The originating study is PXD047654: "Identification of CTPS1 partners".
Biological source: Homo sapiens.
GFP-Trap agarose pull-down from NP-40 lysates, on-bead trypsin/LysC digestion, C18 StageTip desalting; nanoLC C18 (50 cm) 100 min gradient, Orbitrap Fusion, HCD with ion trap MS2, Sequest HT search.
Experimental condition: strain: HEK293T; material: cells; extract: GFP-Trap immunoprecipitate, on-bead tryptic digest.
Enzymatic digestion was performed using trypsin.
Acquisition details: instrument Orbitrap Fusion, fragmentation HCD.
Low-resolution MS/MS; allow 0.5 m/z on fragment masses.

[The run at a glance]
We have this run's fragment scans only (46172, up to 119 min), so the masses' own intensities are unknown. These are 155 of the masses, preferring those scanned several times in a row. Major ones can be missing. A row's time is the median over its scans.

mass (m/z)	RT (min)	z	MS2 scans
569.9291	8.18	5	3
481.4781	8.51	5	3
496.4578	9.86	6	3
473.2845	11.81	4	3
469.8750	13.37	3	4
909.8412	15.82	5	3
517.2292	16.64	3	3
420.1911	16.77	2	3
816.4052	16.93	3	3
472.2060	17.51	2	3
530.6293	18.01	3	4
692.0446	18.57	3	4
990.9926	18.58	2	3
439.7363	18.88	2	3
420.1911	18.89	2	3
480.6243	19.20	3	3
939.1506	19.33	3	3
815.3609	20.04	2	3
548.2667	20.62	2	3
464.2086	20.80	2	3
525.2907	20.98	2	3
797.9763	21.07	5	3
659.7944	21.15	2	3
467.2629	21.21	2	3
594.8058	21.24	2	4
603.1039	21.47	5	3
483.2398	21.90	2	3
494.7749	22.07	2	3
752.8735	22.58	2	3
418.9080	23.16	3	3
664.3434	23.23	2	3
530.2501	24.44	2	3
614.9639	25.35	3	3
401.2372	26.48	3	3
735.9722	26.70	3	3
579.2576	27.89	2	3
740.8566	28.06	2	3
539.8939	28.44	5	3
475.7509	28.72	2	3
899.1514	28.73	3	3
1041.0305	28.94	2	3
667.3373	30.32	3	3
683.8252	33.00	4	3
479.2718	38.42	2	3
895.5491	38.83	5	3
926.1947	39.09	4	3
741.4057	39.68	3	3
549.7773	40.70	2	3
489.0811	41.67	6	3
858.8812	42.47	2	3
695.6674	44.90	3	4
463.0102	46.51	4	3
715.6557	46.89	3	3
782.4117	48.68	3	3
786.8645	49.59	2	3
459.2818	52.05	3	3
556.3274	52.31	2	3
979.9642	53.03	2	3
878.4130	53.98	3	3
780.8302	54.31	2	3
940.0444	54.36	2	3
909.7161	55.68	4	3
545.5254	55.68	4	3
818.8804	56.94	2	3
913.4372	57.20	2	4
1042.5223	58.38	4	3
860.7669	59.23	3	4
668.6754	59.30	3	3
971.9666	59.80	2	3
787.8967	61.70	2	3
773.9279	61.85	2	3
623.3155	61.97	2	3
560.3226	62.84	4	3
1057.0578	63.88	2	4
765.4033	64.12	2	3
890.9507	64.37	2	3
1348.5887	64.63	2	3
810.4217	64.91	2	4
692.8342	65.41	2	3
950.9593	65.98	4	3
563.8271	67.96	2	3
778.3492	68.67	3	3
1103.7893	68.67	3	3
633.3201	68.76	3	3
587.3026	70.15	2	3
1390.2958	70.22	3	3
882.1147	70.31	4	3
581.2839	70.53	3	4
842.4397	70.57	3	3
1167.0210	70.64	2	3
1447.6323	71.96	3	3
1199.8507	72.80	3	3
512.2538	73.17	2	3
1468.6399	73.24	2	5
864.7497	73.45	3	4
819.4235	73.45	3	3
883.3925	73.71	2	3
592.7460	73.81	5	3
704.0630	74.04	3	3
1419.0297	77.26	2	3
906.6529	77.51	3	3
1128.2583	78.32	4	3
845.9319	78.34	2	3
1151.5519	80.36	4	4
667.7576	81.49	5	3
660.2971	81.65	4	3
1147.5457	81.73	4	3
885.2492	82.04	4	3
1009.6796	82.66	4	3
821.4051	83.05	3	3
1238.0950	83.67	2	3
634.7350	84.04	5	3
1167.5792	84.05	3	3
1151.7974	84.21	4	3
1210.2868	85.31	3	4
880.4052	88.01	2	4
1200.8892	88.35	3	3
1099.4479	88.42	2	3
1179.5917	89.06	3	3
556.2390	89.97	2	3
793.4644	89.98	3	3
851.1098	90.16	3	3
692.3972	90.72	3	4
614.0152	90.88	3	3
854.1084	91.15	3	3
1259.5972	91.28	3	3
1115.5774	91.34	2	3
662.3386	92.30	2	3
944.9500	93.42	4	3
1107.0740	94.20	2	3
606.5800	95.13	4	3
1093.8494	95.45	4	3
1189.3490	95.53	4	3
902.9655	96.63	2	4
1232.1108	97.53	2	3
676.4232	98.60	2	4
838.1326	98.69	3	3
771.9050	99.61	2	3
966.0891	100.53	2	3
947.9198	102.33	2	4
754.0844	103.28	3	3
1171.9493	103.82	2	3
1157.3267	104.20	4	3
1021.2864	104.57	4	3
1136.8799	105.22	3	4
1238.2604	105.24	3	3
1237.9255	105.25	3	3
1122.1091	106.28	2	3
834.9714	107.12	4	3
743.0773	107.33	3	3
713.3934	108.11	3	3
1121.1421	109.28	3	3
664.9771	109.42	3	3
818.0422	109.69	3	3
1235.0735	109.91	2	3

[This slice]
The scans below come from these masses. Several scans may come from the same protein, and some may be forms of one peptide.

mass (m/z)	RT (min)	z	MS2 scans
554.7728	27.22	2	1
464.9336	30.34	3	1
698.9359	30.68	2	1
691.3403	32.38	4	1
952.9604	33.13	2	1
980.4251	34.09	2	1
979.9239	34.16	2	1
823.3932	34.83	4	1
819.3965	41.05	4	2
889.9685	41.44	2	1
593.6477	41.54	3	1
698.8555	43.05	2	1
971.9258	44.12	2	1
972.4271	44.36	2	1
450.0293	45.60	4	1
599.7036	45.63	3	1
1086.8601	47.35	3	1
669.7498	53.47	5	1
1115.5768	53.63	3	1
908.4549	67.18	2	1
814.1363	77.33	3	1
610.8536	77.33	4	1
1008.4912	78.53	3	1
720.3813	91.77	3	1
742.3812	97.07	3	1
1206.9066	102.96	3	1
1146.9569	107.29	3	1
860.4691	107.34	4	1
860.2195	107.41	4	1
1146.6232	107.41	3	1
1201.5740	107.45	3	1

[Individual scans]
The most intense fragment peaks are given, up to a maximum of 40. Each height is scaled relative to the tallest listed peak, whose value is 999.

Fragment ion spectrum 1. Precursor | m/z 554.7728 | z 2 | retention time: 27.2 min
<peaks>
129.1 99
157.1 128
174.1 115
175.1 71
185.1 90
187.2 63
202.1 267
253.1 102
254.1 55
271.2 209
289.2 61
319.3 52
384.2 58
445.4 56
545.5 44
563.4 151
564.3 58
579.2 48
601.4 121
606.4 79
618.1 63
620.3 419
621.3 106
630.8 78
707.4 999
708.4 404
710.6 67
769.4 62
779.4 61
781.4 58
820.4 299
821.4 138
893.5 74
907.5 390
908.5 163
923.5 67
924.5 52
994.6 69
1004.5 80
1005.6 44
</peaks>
Top hit: NSSISGPFGSR
Certainty: 99%
Lower-ranked matches: nothing close
Protein: Periodic tryptophan protein 1 homolog (PWP1, Q13610)
Fragment annotation: y1-H2O (157.1) | a2 (174.1) | y1 (175.1) | b2-NH3 (185.1) | b2 (202.1) | b3-H2O (271.2) | b3 (289.2) | y3 (319.3) | b4-H2O (384.2) | y9-H2O++ (445.4) | y5-H2O (545.5) | y5 (563.4) | y5 13C (564.3) | y6 (620.3) | y6 13C (621.3) | y7 (707.4) | y7 13C (708.4) | y8 (820.4) | y8 13C (821.4) | y9 (907.5) | y9 13C (908.5) | y10 (994.6)

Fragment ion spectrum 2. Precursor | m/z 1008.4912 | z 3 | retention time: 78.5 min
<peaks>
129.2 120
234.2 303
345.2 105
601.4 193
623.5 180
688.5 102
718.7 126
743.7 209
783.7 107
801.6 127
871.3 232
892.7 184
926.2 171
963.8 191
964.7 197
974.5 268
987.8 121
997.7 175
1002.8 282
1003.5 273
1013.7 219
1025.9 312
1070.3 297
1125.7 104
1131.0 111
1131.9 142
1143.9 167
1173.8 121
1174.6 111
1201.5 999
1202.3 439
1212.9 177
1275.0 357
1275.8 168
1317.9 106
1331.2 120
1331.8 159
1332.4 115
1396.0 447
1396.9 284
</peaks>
Top hit: IRSEDEEDLGNARPSAPSTLFDFLESK
Certainty: 90%
Lower-ranked matches: nothing close
Protein: Tudor domain-containing protein 3 (TDRD3, Q9H7E2)
Fragment annotation: y1-H2O (129.2) | y2 (234.2) | y3-H2O (345.2) | b5 (601.4) | y5 (623.5) | b13++ (743.7) | b16++ (871.3) | b8 (974.5) | parent-H2O+++ (1002.8) | b19++ (1013.7) | y19++ (1025.9) | b20++ (1070.3) | b21++ (1143.9) | b22++ (1201.5) | b23++ (1275.0) | b24++ (1331.2) | b25++ (1396.0)

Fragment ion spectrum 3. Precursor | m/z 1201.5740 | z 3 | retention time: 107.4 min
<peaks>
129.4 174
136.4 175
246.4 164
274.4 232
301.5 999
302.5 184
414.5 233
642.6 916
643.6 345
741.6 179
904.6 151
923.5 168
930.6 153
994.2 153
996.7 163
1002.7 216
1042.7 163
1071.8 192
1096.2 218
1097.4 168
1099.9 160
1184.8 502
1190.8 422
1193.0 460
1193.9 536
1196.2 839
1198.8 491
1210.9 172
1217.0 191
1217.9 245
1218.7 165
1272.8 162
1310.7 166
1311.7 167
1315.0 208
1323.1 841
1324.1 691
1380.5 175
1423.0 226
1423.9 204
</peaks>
Top hit: SWSSYFSLPNPFRSSPLGQNDNSEYVPMLPGK picked at isotope +1
Certainty: 70%
Lower-ranked matches: SWSSYFSLPNPFRSSPLGQNDN[+0.9840]SEYVPMLPGK 10%; SWSSYFSLPNPFRSSPLGQN[+0.9840]DNSEYVPMLPGK 5%
A deamidated peptide is hard to tell from a heavier isotope of the unmodified one.
Protein: Insulin receptor substrate 4 (IRS4, O14654)
Fragment annotation for the leading candidate: imm. Y (136.4) | a2 (246.4) | b2 (274.4) | y3 (301.5) | y4 (414.5) | y6 (642.6) | y6 13C (643.6) | y7 (741.6) | y8 (904.6) | b21++ (1184.8) | y24++ (1323.1) | y26++ (1423.0)

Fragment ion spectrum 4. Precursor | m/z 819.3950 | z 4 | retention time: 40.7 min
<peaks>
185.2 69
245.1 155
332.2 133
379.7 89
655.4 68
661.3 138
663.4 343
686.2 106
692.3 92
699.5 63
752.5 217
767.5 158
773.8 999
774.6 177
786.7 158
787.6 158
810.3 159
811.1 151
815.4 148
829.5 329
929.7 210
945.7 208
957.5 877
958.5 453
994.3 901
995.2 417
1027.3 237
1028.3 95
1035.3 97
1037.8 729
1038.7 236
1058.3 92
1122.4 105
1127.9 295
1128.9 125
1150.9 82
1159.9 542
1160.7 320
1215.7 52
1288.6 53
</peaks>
Top hit: [+42.0106]-MESRDPAQPM[+15.9949]SPGEATQSGARPADRYGLLK
Certainty: 90%
Lower-ranked matches: nothing close
Protein: Myb-binding protein 1A (MYBBP1A, Q9BQG0)
Fragment annotation: b6++ (379.7) | b5 (661.3) | y19+++ (663.4) | y20+++ (692.3) | y22+++ (773.8) | b14++ (786.7) | b7 (829.5) | y18++ (945.7) | b8 (957.5) | b8 13C (958.5) | y19++ (994.3) | y20++ (1037.8) | b21++ (1122.4) | y22-H2O++ (1150.9) | y22++ (1159.9) | b11 (1288.6)

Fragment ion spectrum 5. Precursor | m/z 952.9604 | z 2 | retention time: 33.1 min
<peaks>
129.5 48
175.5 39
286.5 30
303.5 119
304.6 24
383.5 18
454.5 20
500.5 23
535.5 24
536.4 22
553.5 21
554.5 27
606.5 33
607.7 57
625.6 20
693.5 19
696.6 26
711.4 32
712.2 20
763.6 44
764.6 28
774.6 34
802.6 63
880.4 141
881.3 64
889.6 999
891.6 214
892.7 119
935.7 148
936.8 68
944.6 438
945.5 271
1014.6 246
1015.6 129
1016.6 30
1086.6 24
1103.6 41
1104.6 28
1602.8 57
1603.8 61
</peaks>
Top hit: RESQTSIPDYFYDRK
Certainty: 90%
Lower-ranked matches: nothing close
Protein: Tudor domain-containing protein 3 (TDRD3, Q9H7E2)
Fragment annotation: y2 (303.5) | y5-NH3 (711.4) | a7 (774.6) | b7 (802.6) | y6 (891.6) | y6 13C (892.7) | b9 (1014.6) | b9 13C (1015.6) | y8-NH3 (1086.6) | y8 (1103.6) | y8 13C (1104.6)

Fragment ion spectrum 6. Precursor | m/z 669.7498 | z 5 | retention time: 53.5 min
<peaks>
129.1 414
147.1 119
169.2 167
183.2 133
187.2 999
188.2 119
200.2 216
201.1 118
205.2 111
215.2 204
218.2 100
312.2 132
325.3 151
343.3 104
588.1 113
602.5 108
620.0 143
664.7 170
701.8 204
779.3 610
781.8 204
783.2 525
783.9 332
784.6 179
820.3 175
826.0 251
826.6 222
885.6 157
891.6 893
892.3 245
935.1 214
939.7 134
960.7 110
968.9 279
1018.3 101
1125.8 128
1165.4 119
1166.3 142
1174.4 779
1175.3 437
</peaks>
Top hit: TLQVTMPVKPTNDNDEFEKQRTAAIAEVAK
Certainty: 99%
Lower-ranked matches: nothing close
Protein: Tudor domain-containing protein 3 (TDRD3, Q9H7E2)
Fragment annotation: y1-H2O (129.1) | y1 (147.1) | a2 (187.2) | y2-H2O (200.2) | b2 (215.2) | y2 (218.2) | b3-H2O (325.3) | b3 (343.3) | y14++ (781.8) | y21+++ (783.2) | y22+++ (826.0) | y24+++ (891.6) | y25+++ (935.1) | y17++ (960.7) | y26+++ (968.9) | y18++ (1018.3) | y20++ (1125.8) | y21++ (1174.4)

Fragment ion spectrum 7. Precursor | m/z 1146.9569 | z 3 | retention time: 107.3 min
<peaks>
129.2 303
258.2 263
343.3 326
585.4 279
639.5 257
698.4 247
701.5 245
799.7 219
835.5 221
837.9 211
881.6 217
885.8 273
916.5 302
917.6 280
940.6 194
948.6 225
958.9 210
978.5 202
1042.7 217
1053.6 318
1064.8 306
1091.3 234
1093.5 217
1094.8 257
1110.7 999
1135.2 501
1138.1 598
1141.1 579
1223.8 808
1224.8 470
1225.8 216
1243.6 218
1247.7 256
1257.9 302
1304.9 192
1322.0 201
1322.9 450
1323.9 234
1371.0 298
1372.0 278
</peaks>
Top hit: LSGIVDIKNGFLLLNDSNTTVLGGEVEHLIEK picked at isotope +1
Certainty: 85%
Lower-ranked matches: nothing close
Protein: Tudor domain-containing protein 3 (TDRD3, Q9H7E2)
Fragment annotation: y1-H2O (129.2) | b3 (258.2) | b6 (585.4) | y5 (639.5) | b7 (698.4) | b15++ (799.7) | b9 (940.6) | b18-H2O++ (948.6) | y18++ or y8-H2O (978.5) | y9 (1053.6) | y20++ (1091.3) | y10 (1110.7) | parent-H2O+++ (1141.1) | y11 (1223.8) | y11 13C (1224.8) | b12 (1257.9) | y12-H2O (1304.9) | y12 (1322.9) | y12 13C (1323.9) | y25++ or b13 (1371.0)

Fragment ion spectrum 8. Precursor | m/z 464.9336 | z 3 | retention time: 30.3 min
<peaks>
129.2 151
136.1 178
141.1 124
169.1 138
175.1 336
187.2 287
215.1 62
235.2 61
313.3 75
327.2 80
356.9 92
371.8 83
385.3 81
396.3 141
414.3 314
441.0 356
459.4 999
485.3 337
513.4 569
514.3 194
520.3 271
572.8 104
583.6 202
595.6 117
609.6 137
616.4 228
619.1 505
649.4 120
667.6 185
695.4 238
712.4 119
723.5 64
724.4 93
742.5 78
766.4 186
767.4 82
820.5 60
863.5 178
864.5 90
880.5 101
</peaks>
Top hit: RAVSVPASFFRR
Certainty: 99%
Lower-ranked matches: nothing close
Protein: Insulin receptor substrate 4 (IRS4, O14654)
Fragment annotation: a1 (129.2) | y1 (175.1) | b3 (327.2) | y5++ (356.9) | b4-H2O (396.3) | b4 (414.3) | y7++ (441.0) | a5 (485.3) | b5 (513.4) | b5 13C (514.3) | y10++ (583.6) | y11++ (619.1) | y5-NH3 (695.4) | y5 (712.4) | y6-NH3 (766.4) | y6-NH3 13C (767.4) | y7-NH3 (863.5) | y7-NH3 13C (864.5) | y7 (880.5)

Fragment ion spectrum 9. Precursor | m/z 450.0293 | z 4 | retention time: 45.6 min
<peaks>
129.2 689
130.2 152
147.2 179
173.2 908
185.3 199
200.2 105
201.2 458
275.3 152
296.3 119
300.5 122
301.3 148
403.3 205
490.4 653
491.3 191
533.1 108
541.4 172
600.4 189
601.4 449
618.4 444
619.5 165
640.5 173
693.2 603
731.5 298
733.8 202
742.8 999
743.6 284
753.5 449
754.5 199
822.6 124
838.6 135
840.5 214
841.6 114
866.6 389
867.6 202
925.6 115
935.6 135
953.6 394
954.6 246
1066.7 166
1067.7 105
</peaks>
Top hit: LSLVIRSPSLLQSGAKK
Certainty: 99%
Lower-ranked matches: nothing close
Protein: Myb-binding protein 1A (MYBBP1A, Q9BQG0)
Fragment annotation: y1-H2O (129.2) | y1 (147.2) | a2 (173.2) | b2 (201.2) | y2 (275.3) | b3-H2O (296.3) | y4 (403.3) | y5 (490.4) | y5 13C (491.3) | y6-H2O (600.4) | y6-NH3 (601.4) | y6 (618.4) | y6 13C (619.5) | y13++ (693.2) | y7 (731.5) | y14-H2O++ (733.8) | y14++ (742.8) | b8 (866.6) | b8 13C (867.6) | b9-H2O (935.6) | b9 (953.6) | b9 13C (954.6) | b10 (1066.7) | b10 13C (1067.7)

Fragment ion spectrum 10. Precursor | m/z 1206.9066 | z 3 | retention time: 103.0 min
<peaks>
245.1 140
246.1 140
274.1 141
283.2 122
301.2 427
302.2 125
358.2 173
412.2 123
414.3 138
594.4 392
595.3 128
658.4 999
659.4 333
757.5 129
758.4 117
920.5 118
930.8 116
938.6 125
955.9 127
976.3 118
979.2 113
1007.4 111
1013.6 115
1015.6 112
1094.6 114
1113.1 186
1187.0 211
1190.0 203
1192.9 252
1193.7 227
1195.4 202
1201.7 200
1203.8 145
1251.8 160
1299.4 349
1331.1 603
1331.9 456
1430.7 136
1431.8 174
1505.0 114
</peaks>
Top hit: SWSSYFSLPNPFRSSPLGQNDNSEYVPM[+15.9949]LPGK picked at isotope +1
Certainty: 85%
Lower-ranked matches: nothing close
Protein: Insulin receptor substrate 4 (IRS4, O14654)
Fragment annotation: a2 (246.1) | b2 (274.1) | y3-H2O (283.2) | y3 (301.2) | y4 (414.3) | y6 (658.4) | y6 13C (659.4) | y7 (757.5) | y8 (920.5) | y24++ (1331.1) | y26++ (1430.7)

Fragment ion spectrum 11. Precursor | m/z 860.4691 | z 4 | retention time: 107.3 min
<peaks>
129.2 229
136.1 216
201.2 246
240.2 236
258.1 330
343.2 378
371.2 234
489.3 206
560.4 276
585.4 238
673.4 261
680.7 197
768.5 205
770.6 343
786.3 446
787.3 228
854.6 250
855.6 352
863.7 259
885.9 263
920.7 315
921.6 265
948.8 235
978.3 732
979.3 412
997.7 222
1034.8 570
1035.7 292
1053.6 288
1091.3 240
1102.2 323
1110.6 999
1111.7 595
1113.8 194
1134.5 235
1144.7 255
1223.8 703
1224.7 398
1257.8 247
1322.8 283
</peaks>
Top hit: LSGIVDIKNGFLLLNDSNTTVLGGEVEHLIEK picked at isotope +1
Certainty: 90%
Lower-ranked matches: nothing close
Protein: Tudor domain-containing protein 3 (TDRD3, Q9H7E2)
Fragment annotation: y1-H2O (129.2) | b2 (201.2) | b3-H2O (240.2) | b3 (258.1) | a4 (343.2) | b4 (371.2) | b6 (585.4) | y6 (768.5) | y16-H2O++ (854.6) | y16++ (863.7) | b18-H2O++ (948.8) | y18++ (978.3) | b10 (997.7) | y19++ (1034.8) | y9 (1053.6) | y20++ (1091.3) | y10 (1110.6) | y10 13C (1111.7) | b11 (1144.7) | y11 (1223.8) | y11 13C (1224.7) | b12 (1257.8) | y12 (1322.8)

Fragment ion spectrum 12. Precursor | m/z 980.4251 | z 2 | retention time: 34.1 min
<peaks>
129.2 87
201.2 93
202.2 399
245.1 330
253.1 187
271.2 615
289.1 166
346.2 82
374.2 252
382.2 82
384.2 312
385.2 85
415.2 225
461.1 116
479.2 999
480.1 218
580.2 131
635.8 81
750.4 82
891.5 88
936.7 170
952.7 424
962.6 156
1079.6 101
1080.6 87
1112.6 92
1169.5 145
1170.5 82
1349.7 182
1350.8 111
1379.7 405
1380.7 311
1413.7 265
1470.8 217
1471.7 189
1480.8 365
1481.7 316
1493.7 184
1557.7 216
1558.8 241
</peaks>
Top hit: NSSISGPFGSRSSDTPM[+15.9949]ES picked at isotope +1
Certainty: 99%
Lower-ranked matches: nothing close
Protein: Periodic tryptophan protein 1 homolog (PWP1, Q13610)
Fragment annotation: b2 (202.2) | b3-H2O (271.2) | b3 (289.1) | y3 (382.2) | b4-H2O (384.2) | y4 (479.2) | y4 13C (480.1) | y5 (580.2) | y10 (1112.6) | y11 (1169.5) | y11 13C (1170.5) | b14 (1379.7) | b14 13C (1380.7) | y13 (1413.7) | y14 (1470.8) | y14 13C (1471.7) | b15 (1480.8) | b15 13C (1481.7) | y15 (1557.7) | y15 13C (1558.8)

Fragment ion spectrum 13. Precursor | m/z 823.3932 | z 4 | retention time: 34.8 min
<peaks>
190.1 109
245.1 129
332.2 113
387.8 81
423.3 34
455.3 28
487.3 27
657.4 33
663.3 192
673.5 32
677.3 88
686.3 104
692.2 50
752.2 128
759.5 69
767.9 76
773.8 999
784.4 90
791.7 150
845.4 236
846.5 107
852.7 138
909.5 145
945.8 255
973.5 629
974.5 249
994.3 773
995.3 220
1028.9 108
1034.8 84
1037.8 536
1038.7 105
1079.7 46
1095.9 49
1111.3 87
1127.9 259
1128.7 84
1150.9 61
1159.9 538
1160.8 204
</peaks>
Relative to scan 4, the neutral mass is about 15.99 Da heavier. Recurring here: that scan's y18++, y19++, y19+++, y20++, y20+++, y22++ and y22+++. Shifted by that mass, divided by the ion's charge: scan 4's b5 to 677.3, b6++ to 387.8, b7 to 845.4, b8 to 973.5.
Top hit: [+42.0106]-M[+15.9949]ESRDPAQPM[+15.9949]SPGEATQSGARPADRYGLLK
Certainty: 90%
Lower-ranked matches: nothing close
Protein: Myb-binding protein 1A (MYBBP1A, Q9BQG0)
Fragment annotation: b1 (190.1) | b6++ (387.8) | b7++ (423.3) | b8++ (487.3) | y19+++ (663.3) | b5 (677.3) | y20+++ (692.2) | y22+++ (773.8) | b7 (845.4) | b7 13C (846.5) | y16++ (852.7) | y18++ (945.8) | b8 (973.5) | b8 13C (974.5) | y19++ (994.3) | y29+++ (1034.8) | y20++ (1037.8) | y21++ (1111.3) | y22-H2O++ (1150.9) | y22++ (1159.9)

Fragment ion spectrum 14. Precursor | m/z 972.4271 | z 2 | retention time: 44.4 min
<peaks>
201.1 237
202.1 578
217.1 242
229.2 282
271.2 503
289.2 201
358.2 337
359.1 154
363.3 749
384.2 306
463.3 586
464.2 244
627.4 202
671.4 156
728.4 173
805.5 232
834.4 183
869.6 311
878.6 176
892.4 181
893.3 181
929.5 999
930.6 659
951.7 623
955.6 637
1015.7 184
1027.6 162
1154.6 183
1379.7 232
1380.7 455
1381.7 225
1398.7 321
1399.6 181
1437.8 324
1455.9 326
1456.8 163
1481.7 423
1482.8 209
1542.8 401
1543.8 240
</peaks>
Top hit: NSSISGPFGSRSSDTPMES picked at isotope +1
Certainty: 60%
Lower-ranked matches: nothing close
Protein: Periodic tryptophan protein 1 homolog (PWP1, Q13610), if the peptide is right
Fragment annotation: b2 (202.1) | y2-H2O (217.1) | b3-H2O (271.2) | b3 (289.2) | b4-H2O (384.2) | y4 (463.3) | y4 13C (464.2) | b14 (1379.7)

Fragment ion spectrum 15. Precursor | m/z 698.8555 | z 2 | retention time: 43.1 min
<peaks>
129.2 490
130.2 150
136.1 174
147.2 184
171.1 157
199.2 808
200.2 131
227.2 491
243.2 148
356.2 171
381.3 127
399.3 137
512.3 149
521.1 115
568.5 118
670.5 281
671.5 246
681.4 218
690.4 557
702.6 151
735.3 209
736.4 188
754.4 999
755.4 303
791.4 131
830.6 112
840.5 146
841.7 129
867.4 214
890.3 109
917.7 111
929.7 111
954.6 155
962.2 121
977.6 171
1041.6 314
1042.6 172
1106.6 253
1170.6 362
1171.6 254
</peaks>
Top hit: ILESSIPM[+15.9949]EYAK
Certainty: 99%
Lower-ranked matches: nothing close
Protein: Tudor domain-containing protein 3 (TDRD3, Q9H7E2)
Fragment annotation: y1-H2O (129.2) | imm. Y (136.1) | y1 (147.2) | a2 (199.2) | b2 (227.2) | b3 (356.2) | y3 (381.3) | b5-H2O (512.3) | y6 (754.4) | y6 13C (755.4) | y7 (867.4) | y8 (954.6) | y9 (1041.6) | y9 13C (1042.6) | y10 (1170.6) | y10 13C (1171.6)

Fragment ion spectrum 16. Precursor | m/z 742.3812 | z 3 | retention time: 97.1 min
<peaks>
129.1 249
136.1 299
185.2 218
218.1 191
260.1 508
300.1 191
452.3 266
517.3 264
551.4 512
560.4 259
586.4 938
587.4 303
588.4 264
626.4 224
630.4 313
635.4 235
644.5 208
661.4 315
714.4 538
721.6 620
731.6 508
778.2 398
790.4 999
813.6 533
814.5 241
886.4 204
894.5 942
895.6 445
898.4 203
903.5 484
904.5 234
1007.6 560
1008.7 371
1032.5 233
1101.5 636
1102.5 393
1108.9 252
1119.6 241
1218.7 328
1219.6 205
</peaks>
Top hit: RQSSESDIESVIYTIEAVAK
Certainty: 99%
Lower-ranked matches: nothing close
Protein: HMG box transcription factor BBX (BBX, Q8WY36)
Fragment annotation: a1 or y1-H2O (129.1) | imm. Y (136.1) | y2 (218.1) | y3-NH3 (300.1) | b8++ (452.3) | y5 (517.3) | b10-H2O++ (551.4) | b10++ (560.4) | y6 (630.4) | y7 (731.6) | b7 (790.4) | b8-NH3 (886.4) | y8 (894.5) | y8 13C (895.6) | b8 (903.5) | b8 13C (904.5) | y9 (1007.6) | y9 13C (1008.7) | b9 (1032.5) | b10-H2O (1101.5) | b10-H2O 13C (1102.5) | b10 (1119.6) | b11 (1218.7) | b11 13C (1219.6)

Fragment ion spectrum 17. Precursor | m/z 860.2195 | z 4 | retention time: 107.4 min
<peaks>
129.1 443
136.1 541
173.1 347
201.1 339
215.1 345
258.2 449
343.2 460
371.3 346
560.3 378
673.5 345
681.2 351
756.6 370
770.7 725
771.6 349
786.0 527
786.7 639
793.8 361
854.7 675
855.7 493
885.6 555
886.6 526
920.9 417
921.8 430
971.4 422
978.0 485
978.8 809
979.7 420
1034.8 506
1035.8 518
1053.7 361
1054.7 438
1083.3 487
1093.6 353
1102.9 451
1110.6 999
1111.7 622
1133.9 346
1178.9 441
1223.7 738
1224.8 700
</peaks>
Top hit: LSGIVDIKNGFLLLNDSNTTVLGGEVEHLIEK
Certainty: 90%
Lower-ranked matches: nothing close
Protein: Tudor domain-containing protein 3 (TDRD3, Q9H7E2)
Fragment annotation: y1-H2O (129.1) | a2 (173.1) | b2 (201.1) | b3 (258.2) | b4 (371.3) | y17++ (920.9) | y18++ (978.0) | y19++ (1034.8) | y9 (1053.7) | y10 (1110.6) | y10 13C (1111.7) | y11 (1223.7) | y11 13C (1224.8)

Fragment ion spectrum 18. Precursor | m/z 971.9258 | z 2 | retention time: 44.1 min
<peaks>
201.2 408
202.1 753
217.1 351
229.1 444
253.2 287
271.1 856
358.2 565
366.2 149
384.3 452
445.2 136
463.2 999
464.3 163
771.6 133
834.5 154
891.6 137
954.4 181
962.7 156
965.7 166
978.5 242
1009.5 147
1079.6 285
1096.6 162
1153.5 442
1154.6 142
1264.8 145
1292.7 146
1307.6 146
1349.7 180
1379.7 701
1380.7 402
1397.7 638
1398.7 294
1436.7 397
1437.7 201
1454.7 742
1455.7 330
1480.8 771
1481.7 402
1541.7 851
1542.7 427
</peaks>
Relative to scan 1, this peptide measures about 834.31 Da heavier. The peaks in common include that scan's b2. Shifted by that mass: scan 1's y1 to 1009.5 (y9 here), y3 to 1153.5 (y11 here), y5 to 1397.7 (y13 here), y6 to 1454.7 (y14 here), y7 to 1541.7 (y15 here).
Top hit: NSSISGPFGSRSSDTPMES
Certainty: 99%
Lower-ranked matches: nothing close
Protein: Periodic tryptophan protein 1 homolog (PWP1, Q13610)
Fragment annotation: b2 (202.1) | y2-H2O (217.1) | b3-H2O (271.1) | y3 (366.2) | b4-H2O (384.3) | y4-H2O (445.2) | y4 (463.2) | y4 13C (464.3) | y15++ (771.6) | y9 (1009.5) | y10 (1096.6) | y11 (1153.5) | y11 13C (1154.6) | b13 (1264.8) | b14 (1379.7) | b14 13C (1380.7) | y13 (1397.7) | y13 13C (1398.7) | y14 (1454.7) | y14 13C (1455.7) | b15 (1480.8) | b15 13C (1481.7) | y15 (1541.7) | y15 13C (1542.7)

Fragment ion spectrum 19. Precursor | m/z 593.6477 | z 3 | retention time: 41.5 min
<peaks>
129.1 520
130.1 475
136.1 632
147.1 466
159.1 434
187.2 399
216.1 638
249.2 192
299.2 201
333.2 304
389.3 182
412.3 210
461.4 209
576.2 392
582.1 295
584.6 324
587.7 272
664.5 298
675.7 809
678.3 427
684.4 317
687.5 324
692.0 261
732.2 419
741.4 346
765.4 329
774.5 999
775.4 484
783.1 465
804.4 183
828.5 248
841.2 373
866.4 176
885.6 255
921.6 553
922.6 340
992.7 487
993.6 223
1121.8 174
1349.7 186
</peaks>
Top hit: SQTINNEAFSGIKIEK
Certainty: 99%
Lower-ranked matches: nothing close
Protein: Tudor domain-containing protein 3 (TDRD3, Q9H7E2)
Fragment annotation: y1-H2O (129.1) | y1 (147.1) | b2 (216.1) | b3-H2O (299.2) | y3 (389.3) | b4-H2O (412.3) | y8++ (461.4) | parent-H2O+++ (587.7) | y12++ (675.7) | y6 (687.5) | y13++ (732.2) | y7 (774.5) | y7 13C (775.4) | y8 (921.6) | y8 13C (922.6) | y9 (992.7) | y9 13C (993.6) | y10 (1121.8) | y12 (1349.7)

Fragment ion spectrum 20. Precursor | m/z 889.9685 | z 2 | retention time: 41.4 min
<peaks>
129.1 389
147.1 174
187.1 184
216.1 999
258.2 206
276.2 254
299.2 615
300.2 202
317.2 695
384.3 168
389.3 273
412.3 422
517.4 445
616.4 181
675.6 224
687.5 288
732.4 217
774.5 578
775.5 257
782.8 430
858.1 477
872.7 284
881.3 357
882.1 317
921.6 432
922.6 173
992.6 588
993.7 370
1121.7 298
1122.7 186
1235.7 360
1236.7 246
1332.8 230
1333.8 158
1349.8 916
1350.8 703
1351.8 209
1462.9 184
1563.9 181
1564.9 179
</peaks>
The same neutral mass as scan 19, in a different charge state and at about the same time. Shared peaks include scan 19's y3, y6, y7, y8, y9, y10, y12 and y12++.
Top hit: SQTINNEAFSGIKIEK
Certainty: 99%
Lower-ranked matches: nothing close
Protein: Tudor domain-containing protein 3 (TDRD3, Q9H7E2)
Fragment annotation: y1-H2O (129.1) | y1 (147.1) | b2 (216.1) | y2-H2O (258.2) | y2 (276.2) | b3-H2O (299.2) | b3 (317.2) | y3 (389.3) | b4-H2O (412.3) | y4 (517.4) | y12++ (675.6) | y6 (687.5) | y7 (774.5) | y7 13C (775.5) | y14++ (782.8) | parent-H2O++ (881.3) | y8 (921.6) | y8 13C (922.6) | y9 (992.6) | y9 13C (993.7) | y10 (1121.7) | y10 13C (1122.7) | y11 (1235.7) | y11 13C (1236.7) | y12-NH3 (1332.8) | y12-NH3 13C (1333.8) | y12 (1349.8) | y12 13C (1350.8) | y13 (1462.9) | y14 (1563.9) | y14 13C (1564.9)

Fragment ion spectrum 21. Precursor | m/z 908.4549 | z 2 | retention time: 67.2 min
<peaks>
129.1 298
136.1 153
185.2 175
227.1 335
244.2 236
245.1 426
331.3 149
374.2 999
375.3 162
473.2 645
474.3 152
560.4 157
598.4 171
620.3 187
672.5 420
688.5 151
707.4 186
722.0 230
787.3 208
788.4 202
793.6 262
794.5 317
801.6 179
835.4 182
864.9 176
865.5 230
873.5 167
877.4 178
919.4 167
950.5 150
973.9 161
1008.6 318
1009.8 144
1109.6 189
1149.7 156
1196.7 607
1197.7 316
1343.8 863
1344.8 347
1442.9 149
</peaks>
Top hit: [+42.0106]-SDEVFSTTLAYTKSPK
Certainty: 99%
Lower-ranked matches: nothing close
Protein: Microtubule-associated protein 9 (MAP9, Q49MG5)
Fragment annotation: y1-H2O (129.1) | imm. Y (136.1) | b2-H2O (227.1) | y2 (244.2) | b2 (245.1) | y3 (331.3) | b3 (374.2) | b3 13C (375.3) | b4 (473.2) | b4 13C (474.3) | y5 (560.4) | b5 (620.3) | y12++ (672.5) | b6 (707.4) | y13++ (722.0) | y7 (794.5) | y9 (1008.6) | y9 13C (1009.8) | y10 (1109.6) | y11 (1196.7) | y11 13C (1197.7) | y12 (1343.8) | y12 13C (1344.8) | y13 (1442.9)

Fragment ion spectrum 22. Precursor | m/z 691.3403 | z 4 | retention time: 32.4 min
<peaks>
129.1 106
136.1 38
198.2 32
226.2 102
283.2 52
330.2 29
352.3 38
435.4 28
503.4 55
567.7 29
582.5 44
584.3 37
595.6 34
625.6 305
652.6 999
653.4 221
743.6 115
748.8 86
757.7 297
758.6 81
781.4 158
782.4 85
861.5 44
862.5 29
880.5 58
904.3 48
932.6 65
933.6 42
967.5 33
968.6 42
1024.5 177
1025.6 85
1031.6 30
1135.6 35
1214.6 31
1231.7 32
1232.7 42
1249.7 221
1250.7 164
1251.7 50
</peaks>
Top hit: SGKGPSFAEAKENPLPQGSVDYNNQK
Certainty: 90%
Lower-ranked matches: nothing close
Protein: Tudor domain-containing protein 3 (TDRD3, Q9H7E2)
Fragment annotation: y1-H2O (129.1) | imm. Y (136.1) | b4 (330.2) | y4 (503.4) | y11++ (625.6) | b13++ (652.6) | b15++ (757.7) | y6 (781.4) | y6 13C (782.4) | b9 (861.5) | y7 (880.5) | b10 (932.6) | b10 13C (933.6) | y8 (967.5) | y9 (1024.5) | y9 13C (1025.6) | y10-NH3 (1135.6) | y11-H2O (1231.7) | y11-NH3 (1232.7) | y11 (1249.7) | y11 13C (1250.7)

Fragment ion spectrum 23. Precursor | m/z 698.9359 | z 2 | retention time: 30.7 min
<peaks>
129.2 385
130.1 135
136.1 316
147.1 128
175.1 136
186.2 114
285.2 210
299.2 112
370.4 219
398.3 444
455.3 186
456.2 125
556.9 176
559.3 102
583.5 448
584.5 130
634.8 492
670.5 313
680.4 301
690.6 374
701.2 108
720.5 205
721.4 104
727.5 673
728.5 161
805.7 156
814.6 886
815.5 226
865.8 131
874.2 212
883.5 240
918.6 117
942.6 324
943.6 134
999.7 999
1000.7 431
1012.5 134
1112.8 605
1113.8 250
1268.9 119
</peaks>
Top hit: KGVLGKSPLSALAR
Certainty: 99%
Lower-ranked matches: nothing close
Protein: Myb-binding protein 1A (MYBBP1A, Q9BQG0)
Fragment annotation: y1 (175.1) | b2 (186.2) | b3 (285.2) | a4 (370.4) | b4 (398.3) | b5 (455.3) | y11++ (556.9) | b6 (583.5) | b6 13C (584.5) | y13++ (634.8) | b7 (670.5) | y7 (727.5) | y7 13C (728.5) | y8 (814.6) | y8 13C (815.5) | y9 (942.6) | y9 13C (943.6) | y10 (999.7) | y10 13C (1000.7) | y11 (1112.8) | y11 13C (1113.8) | y13 (1268.9)

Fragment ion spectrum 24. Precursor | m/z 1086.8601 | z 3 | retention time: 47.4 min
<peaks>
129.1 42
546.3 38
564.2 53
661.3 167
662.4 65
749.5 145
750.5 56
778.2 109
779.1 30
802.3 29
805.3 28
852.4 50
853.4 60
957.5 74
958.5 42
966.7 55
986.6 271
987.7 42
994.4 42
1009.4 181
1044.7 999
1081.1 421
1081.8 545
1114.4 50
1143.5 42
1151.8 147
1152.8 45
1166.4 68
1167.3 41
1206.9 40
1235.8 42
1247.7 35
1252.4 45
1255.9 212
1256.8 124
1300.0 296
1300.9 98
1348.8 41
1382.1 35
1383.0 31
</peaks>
Against scan 4, this peptide measures about 15.99 Da lighter. Shared peaks include scan 4's b5, b8 and y19++. Moved by the same mass, divided by the ion's charge: that scan's b21++ to 1114.4, y22++ to 1151.8.
Top hit: [+42.0106]-MESRDPAQPMSPGEATQSGARPADRYGLLK
Certainty: 60%
Lower-ranked matches: nothing close
Protein: Myb-binding protein 1A (MYBBP1A, Q9BQG0), if the peptide is right
Fragment annotation: y1-H2O (129.1) | b4 (546.3) | b5 (661.3) | b5 13C (662.4) | y6 (749.5) | y6 13C (750.5) | b14++ (778.2) | y16++ (852.4) | b8 (957.5) | b8 13C (958.5) | y28+++ (986.6) | y19++ (994.4) | parent-H2O+++ (1081.1) | b21++ (1114.4) | y22++ (1151.8) | y23-H2O++ (1206.9) | b24++ (1255.9) | y25++ (1300.0)

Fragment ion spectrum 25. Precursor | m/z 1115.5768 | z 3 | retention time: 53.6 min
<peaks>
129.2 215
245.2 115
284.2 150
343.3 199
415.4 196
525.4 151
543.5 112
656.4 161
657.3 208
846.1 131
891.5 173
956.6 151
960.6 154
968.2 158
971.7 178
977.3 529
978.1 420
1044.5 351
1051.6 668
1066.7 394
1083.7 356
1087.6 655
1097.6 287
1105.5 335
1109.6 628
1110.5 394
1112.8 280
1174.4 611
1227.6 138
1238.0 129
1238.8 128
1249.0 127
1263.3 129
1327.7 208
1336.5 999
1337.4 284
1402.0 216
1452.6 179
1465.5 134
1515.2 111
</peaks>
The same neutral mass as scan 6, at another charge and at about the same time. Recurring here: that scan's b3, y17++, y21++ and y24+++.
Top hit: TLQVTMPVKPTNDNDEFEKQRTAAIAEVAK
Certainty: 90%
Lower-ranked matches: nothing close
Protein: Tudor domain-containing protein 3 (TDRD3, Q9H7E2)
Fragment annotation: y1-H2O (129.2) | b3 (343.3) | b5-H2O (525.4) | b5 (543.5) | b6-NH3 (657.3) | y15++ (846.1) | y24+++ (891.5) | y17++ (960.6) | y28+++ (1044.5) | parent-H2O+++ (1109.6) | y21++ (1174.4) | b21-H2O++ (1227.6) | y22++ (1238.0) | y24++ (1336.5) | y25++ (1402.0) | y26++ (1452.6) | b27++ (1515.2)

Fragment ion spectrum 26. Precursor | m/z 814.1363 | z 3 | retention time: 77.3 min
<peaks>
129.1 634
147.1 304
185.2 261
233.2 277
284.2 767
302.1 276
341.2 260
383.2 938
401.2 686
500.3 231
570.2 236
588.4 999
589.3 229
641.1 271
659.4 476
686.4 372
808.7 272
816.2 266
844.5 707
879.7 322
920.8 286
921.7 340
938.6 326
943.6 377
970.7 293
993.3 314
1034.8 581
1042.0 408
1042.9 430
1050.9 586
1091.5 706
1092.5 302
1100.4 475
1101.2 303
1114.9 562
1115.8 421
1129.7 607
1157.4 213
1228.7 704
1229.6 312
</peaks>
Top hit: KLVGSVNLFSDENVPRLVNVLK
Certainty: 90%
Lower-ranked matches: nothing close
Protein: Myb-binding protein 1A (MYBBP1A, Q9BQG0)
Fragment annotation: y1-H2O (129.1) | y1 (147.1) | b3 (341.2) | y11++ (641.1) | y8 (938.6) | b19++ (1042.0) | y19++ (1050.9) | b20++ (1091.5) | y20++ (1100.4)

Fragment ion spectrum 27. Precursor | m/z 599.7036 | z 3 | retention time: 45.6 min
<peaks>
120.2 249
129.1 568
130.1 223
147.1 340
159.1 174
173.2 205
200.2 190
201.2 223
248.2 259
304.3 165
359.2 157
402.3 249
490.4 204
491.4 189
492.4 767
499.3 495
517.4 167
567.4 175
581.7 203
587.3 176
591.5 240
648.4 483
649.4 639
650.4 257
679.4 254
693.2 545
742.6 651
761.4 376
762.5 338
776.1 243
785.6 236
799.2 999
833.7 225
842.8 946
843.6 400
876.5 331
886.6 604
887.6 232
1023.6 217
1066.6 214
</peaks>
Same neutral mass as scan 9, at another charge and at about the same time. Recurring here: that scan's b2, b10, y1, y5, y13++ and y14++.
Top hit: LSLVIRSPSLLQSGAKK
Certainty: 99%
Lower-ranked matches: nothing close
Protein: Myb-binding protein 1A (MYBBP1A, Q9BQG0)
Fragment annotation: y1-H2O (129.1) | y1 (147.1) | a2 (173.2) | b2 (201.2) | y5 (490.4) | b11-H2O++ (581.7) | y13++ (693.2) | y14++ (742.6) | y15++ (799.2) | y16-H2O++ (833.7) | y16++ (842.8) | b10 (1066.6)

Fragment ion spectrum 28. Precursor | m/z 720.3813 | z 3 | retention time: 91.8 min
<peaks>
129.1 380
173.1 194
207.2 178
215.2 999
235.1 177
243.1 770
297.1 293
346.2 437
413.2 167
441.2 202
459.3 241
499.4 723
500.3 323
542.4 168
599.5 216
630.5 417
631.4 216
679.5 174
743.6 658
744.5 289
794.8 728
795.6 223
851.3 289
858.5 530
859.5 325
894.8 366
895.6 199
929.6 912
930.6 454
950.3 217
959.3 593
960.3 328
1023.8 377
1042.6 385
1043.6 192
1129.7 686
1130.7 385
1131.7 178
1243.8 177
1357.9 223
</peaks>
Top hit: IEESITEDLSLADLMPRVK
Certainty: 99%
Lower-ranked matches: nothing close
Protein: Exosome RNA helicase MTR4 (MTREX, P42285)
Fragment annotation: y1-H2O (129.1) | a2 (215.2) | b2 (243.1) | b4-H2O (441.2) | b4 (459.3) | y4 (499.4) | y4 13C (500.3) | y5 (630.5) | y5 13C (631.4) | y12++ (679.5) | y6 (743.6) | y6 13C (744.5) | y14++ (794.8) | y15++ (851.3) | y7 (858.5) | y7 13C (859.5) | y16++ (894.8) | y8 (929.6) | y8 13C (930.6) | y17-H2O++ (950.3) | y17++ (959.3) | y18++ (1023.8) | y9 (1042.6) | y9 13C (1043.6) | y10 (1129.7) | y10 13C (1130.7) | y12 (1357.9)

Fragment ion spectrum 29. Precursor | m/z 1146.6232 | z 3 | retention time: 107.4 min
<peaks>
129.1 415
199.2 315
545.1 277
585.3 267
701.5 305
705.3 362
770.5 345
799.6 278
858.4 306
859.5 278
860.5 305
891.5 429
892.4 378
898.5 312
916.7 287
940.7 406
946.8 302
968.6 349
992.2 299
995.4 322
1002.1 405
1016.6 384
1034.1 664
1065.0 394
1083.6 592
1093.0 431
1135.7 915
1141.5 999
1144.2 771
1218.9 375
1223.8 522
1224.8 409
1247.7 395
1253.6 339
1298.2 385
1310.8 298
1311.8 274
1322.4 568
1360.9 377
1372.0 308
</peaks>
Top hit: LSGIVDIKNGFLLLNDSNTTVLGGEVEHLIEK
Certainty: 60%
Lower-ranked matches: nothing close
Protein: Tudor domain-containing protein 3 (TDRD3, Q9H7E2), if the peptide is right
Fragment annotation: y1-H2O (129.1) | b6 (585.3) | b15++ (799.6) | y11 (1223.8) | y11 13C (1224.8) | y12 (1322.4)

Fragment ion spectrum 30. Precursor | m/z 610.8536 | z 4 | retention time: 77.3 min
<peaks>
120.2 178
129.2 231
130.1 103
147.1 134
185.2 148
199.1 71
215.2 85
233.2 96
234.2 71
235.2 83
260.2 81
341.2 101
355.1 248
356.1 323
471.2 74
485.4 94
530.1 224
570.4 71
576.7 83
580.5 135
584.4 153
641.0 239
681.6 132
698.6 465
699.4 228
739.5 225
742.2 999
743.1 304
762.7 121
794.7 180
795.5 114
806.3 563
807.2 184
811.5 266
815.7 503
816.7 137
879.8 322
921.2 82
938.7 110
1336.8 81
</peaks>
The same neutral mass as scan 26, at another charge and at about the same time. The peaks in common include scan 26's y1, y8 and y11++.
Top hit: KLVGSVNLFSDENVPRLVNVLK
Certainty: 99%
Lower-ranked matches: nothing close
Protein: Myb-binding protein 1A (MYBBP1A, Q9BQG0)
Fragment annotation: imm. F (120.2) | y1-H2O (129.2) | y1 (147.1) | y2 (260.2) | b3 or y3-H2O (341.2) | b5 (485.4) | y10++ (576.7) | b6 (584.4) | y11++ (641.0) | y12++ or b7 (698.6) | y13++ (742.2) | b8 (811.5) | y14++ (815.7) | y8 (938.7)

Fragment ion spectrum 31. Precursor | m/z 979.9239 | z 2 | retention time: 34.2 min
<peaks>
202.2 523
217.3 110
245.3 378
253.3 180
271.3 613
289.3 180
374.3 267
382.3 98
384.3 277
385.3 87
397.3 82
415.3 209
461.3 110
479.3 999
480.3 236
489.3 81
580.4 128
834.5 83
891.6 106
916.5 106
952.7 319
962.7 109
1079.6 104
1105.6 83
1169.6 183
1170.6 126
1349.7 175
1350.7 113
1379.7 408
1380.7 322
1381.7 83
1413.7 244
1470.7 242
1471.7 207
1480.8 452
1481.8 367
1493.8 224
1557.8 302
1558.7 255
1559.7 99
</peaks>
Relative to scan 18, this peptide measures about 16.00 Da heavier. Recurring here: scan 18's b2, b14 and b15. Shifted by that mass: that scan's y3 to 382.3, y4 to 479.3, y11 to 1169.6, y13 to 1413.7, y14 to 1470.7.
Top hit: NSSISGPFGSRSSDTPM[+15.9949]ES
Certainty: 99%
Lower-ranked matches: nothing close
Protein: Periodic tryptophan protein 1 homolog (PWP1, Q13610)
Fragment annotation: b2 (202.2) | y2-H2O (217.3) | b3-H2O (271.3) | b3 (289.3) | a4 (374.3) | y3 (382.3) | b4-H2O (384.3) | a5 or y4-H2O (461.3) | y4 (479.3) | y4 13C (480.3) | b5 (489.3) | y5 (580.4) | b10-H2O (916.5) | y11 (1169.6) | y11 13C (1170.6) | b14 (1379.7) | b14 13C (1380.7) | y13 (1413.7) | y14 (1470.7) | y14 13C (1471.7) | b15 (1480.8) | b15 13C (1481.8) | y15 (1557.8) | y15 13C (1558.7)

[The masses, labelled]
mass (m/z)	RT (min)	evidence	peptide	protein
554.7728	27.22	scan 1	NSSISGPFGSR	PWP1
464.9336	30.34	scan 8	RAVSVPASFFRR	IRS4
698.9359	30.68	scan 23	KGVLGKSPLSALAR	MYBBP1A
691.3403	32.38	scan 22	SGKGPSFAEAKENPLPQGSVDYNNQK	TDRD3
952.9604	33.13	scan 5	RESQTSIPDYFYDRK	TDRD3
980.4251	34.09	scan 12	NSSISGPFGSRSSDTPM[+15.9949]ES picked at isotope +1	PWP1
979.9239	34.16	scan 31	NSSISGPFGSRSSDTPM[+15.9949]ES	PWP1
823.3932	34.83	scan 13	[+42.0106]-M[+15.9949]ESRDPAQPM[+15.9949]SPGEATQSGARPADRYGLLK	MYBBP1A
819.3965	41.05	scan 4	[+42.0106]-MESRDPAQPM[+15.9949]SPGEATQSGARPADRYGLLK	MYBBP1A
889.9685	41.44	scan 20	SQTINNEAFSGIKIEK	TDRD3
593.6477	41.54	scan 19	SQTINNEAFSGIKIEK	TDRD3
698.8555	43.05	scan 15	ILESSIPM[+15.9949]EYAK	TDRD3
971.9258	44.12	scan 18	NSSISGPFGSRSSDTPMES	PWP1
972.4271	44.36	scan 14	NSSISGPFGSRSSDTPMES picked at isotope +1 (uncertain)	PWP1, if the peptide is right
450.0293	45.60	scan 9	LSLVIRSPSLLQSGAKK	MYBBP1A
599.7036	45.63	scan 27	LSLVIRSPSLLQSGAKK	MYBBP1A
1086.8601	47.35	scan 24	[+42.0106]-MESRDPAQPMSPGEATQSGARPADRYGLLK (uncertain)	MYBBP1A, if the peptide is right
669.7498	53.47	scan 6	TLQVTMPVKPTNDNDEFEKQRTAAIAEVAK	TDRD3
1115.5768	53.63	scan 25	TLQVTMPVKPTNDNDEFEKQRTAAIAEVAK	TDRD3
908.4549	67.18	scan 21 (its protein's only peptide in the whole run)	[+42.0106]-SDEVFSTTLAYTKSPK	MAP9 (rests on one peptide)
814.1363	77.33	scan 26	KLVGSVNLFSDENVPRLVNVLK	MYBBP1A
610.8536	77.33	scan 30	KLVGSVNLFSDENVPRLVNVLK	MYBBP1A
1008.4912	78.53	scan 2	IRSEDEEDLGNARPSAPSTLFDFLESK	TDRD3
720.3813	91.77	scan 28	IEESITEDLSLADLMPRVK	MTREX
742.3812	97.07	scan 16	RQSSESDIESVIYTIEAVAK	BBX
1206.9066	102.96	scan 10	SWSSYFSLPNPFRSSPLGQNDNSEYVPM[+15.9949]LPGK picked at isotope +1	IRS4
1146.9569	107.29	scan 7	LSGIVDIKNGFLLLNDSNTTVLGGEVEHLIEK picked at isotope +1	TDRD3
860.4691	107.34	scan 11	LSGIVDIKNGFLLLNDSNTTVLGGEVEHLIEK picked at isotope +1	TDRD3
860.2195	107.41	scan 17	LSGIVDIKNGFLLLNDSNTTVLGGEVEHLIEK	TDRD3
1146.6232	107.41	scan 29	LSGIVDIKNGFLLLNDSNTTVLGGEVEHLIEK (uncertain)	TDRD3, if the peptide is right
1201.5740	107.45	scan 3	SWSSYFSLPNPFRSSPLGQNDNSEYVPMLPGK picked at isotope +1 (uncertain)	IRS4

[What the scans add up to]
- Scans 1, 12, 18 and 31: 2 peptides of Periodic tryptophan protein 1 homolog (PWP1, Q13610). These scans cover residues 483-501 of its 501 residues. Scan 14 may belong here too.
- Scans 2, 5, 6, 7, 11, 15, 17, 19, 20, 22 and 25: 7 peptides of Tudor domain-containing protein 3 (TDRD3, Q9H7E2). These scans cover residues 36-67, 114-143, 254-280, 414-439, 443-473 and 543-554 of its 651 residues. Scan 29 may belong here too.
- Scans 3, 8 and 10: 2 peptides of Insulin receptor substrate 4 (IRS4, O14654). These scans cover residues 424-435 and 804-835 of its 1257 residues.
- Scans 4, 9, 13, 23, 26, 27 and 30: 4 peptides of Myb-binding protein 1A (MYBBP1A, Q9BQG0). These scans cover residues 1-30, 231-252, 1284-1297 and 1302-1318 of its 1328 residues. Scan 24 may belong here too.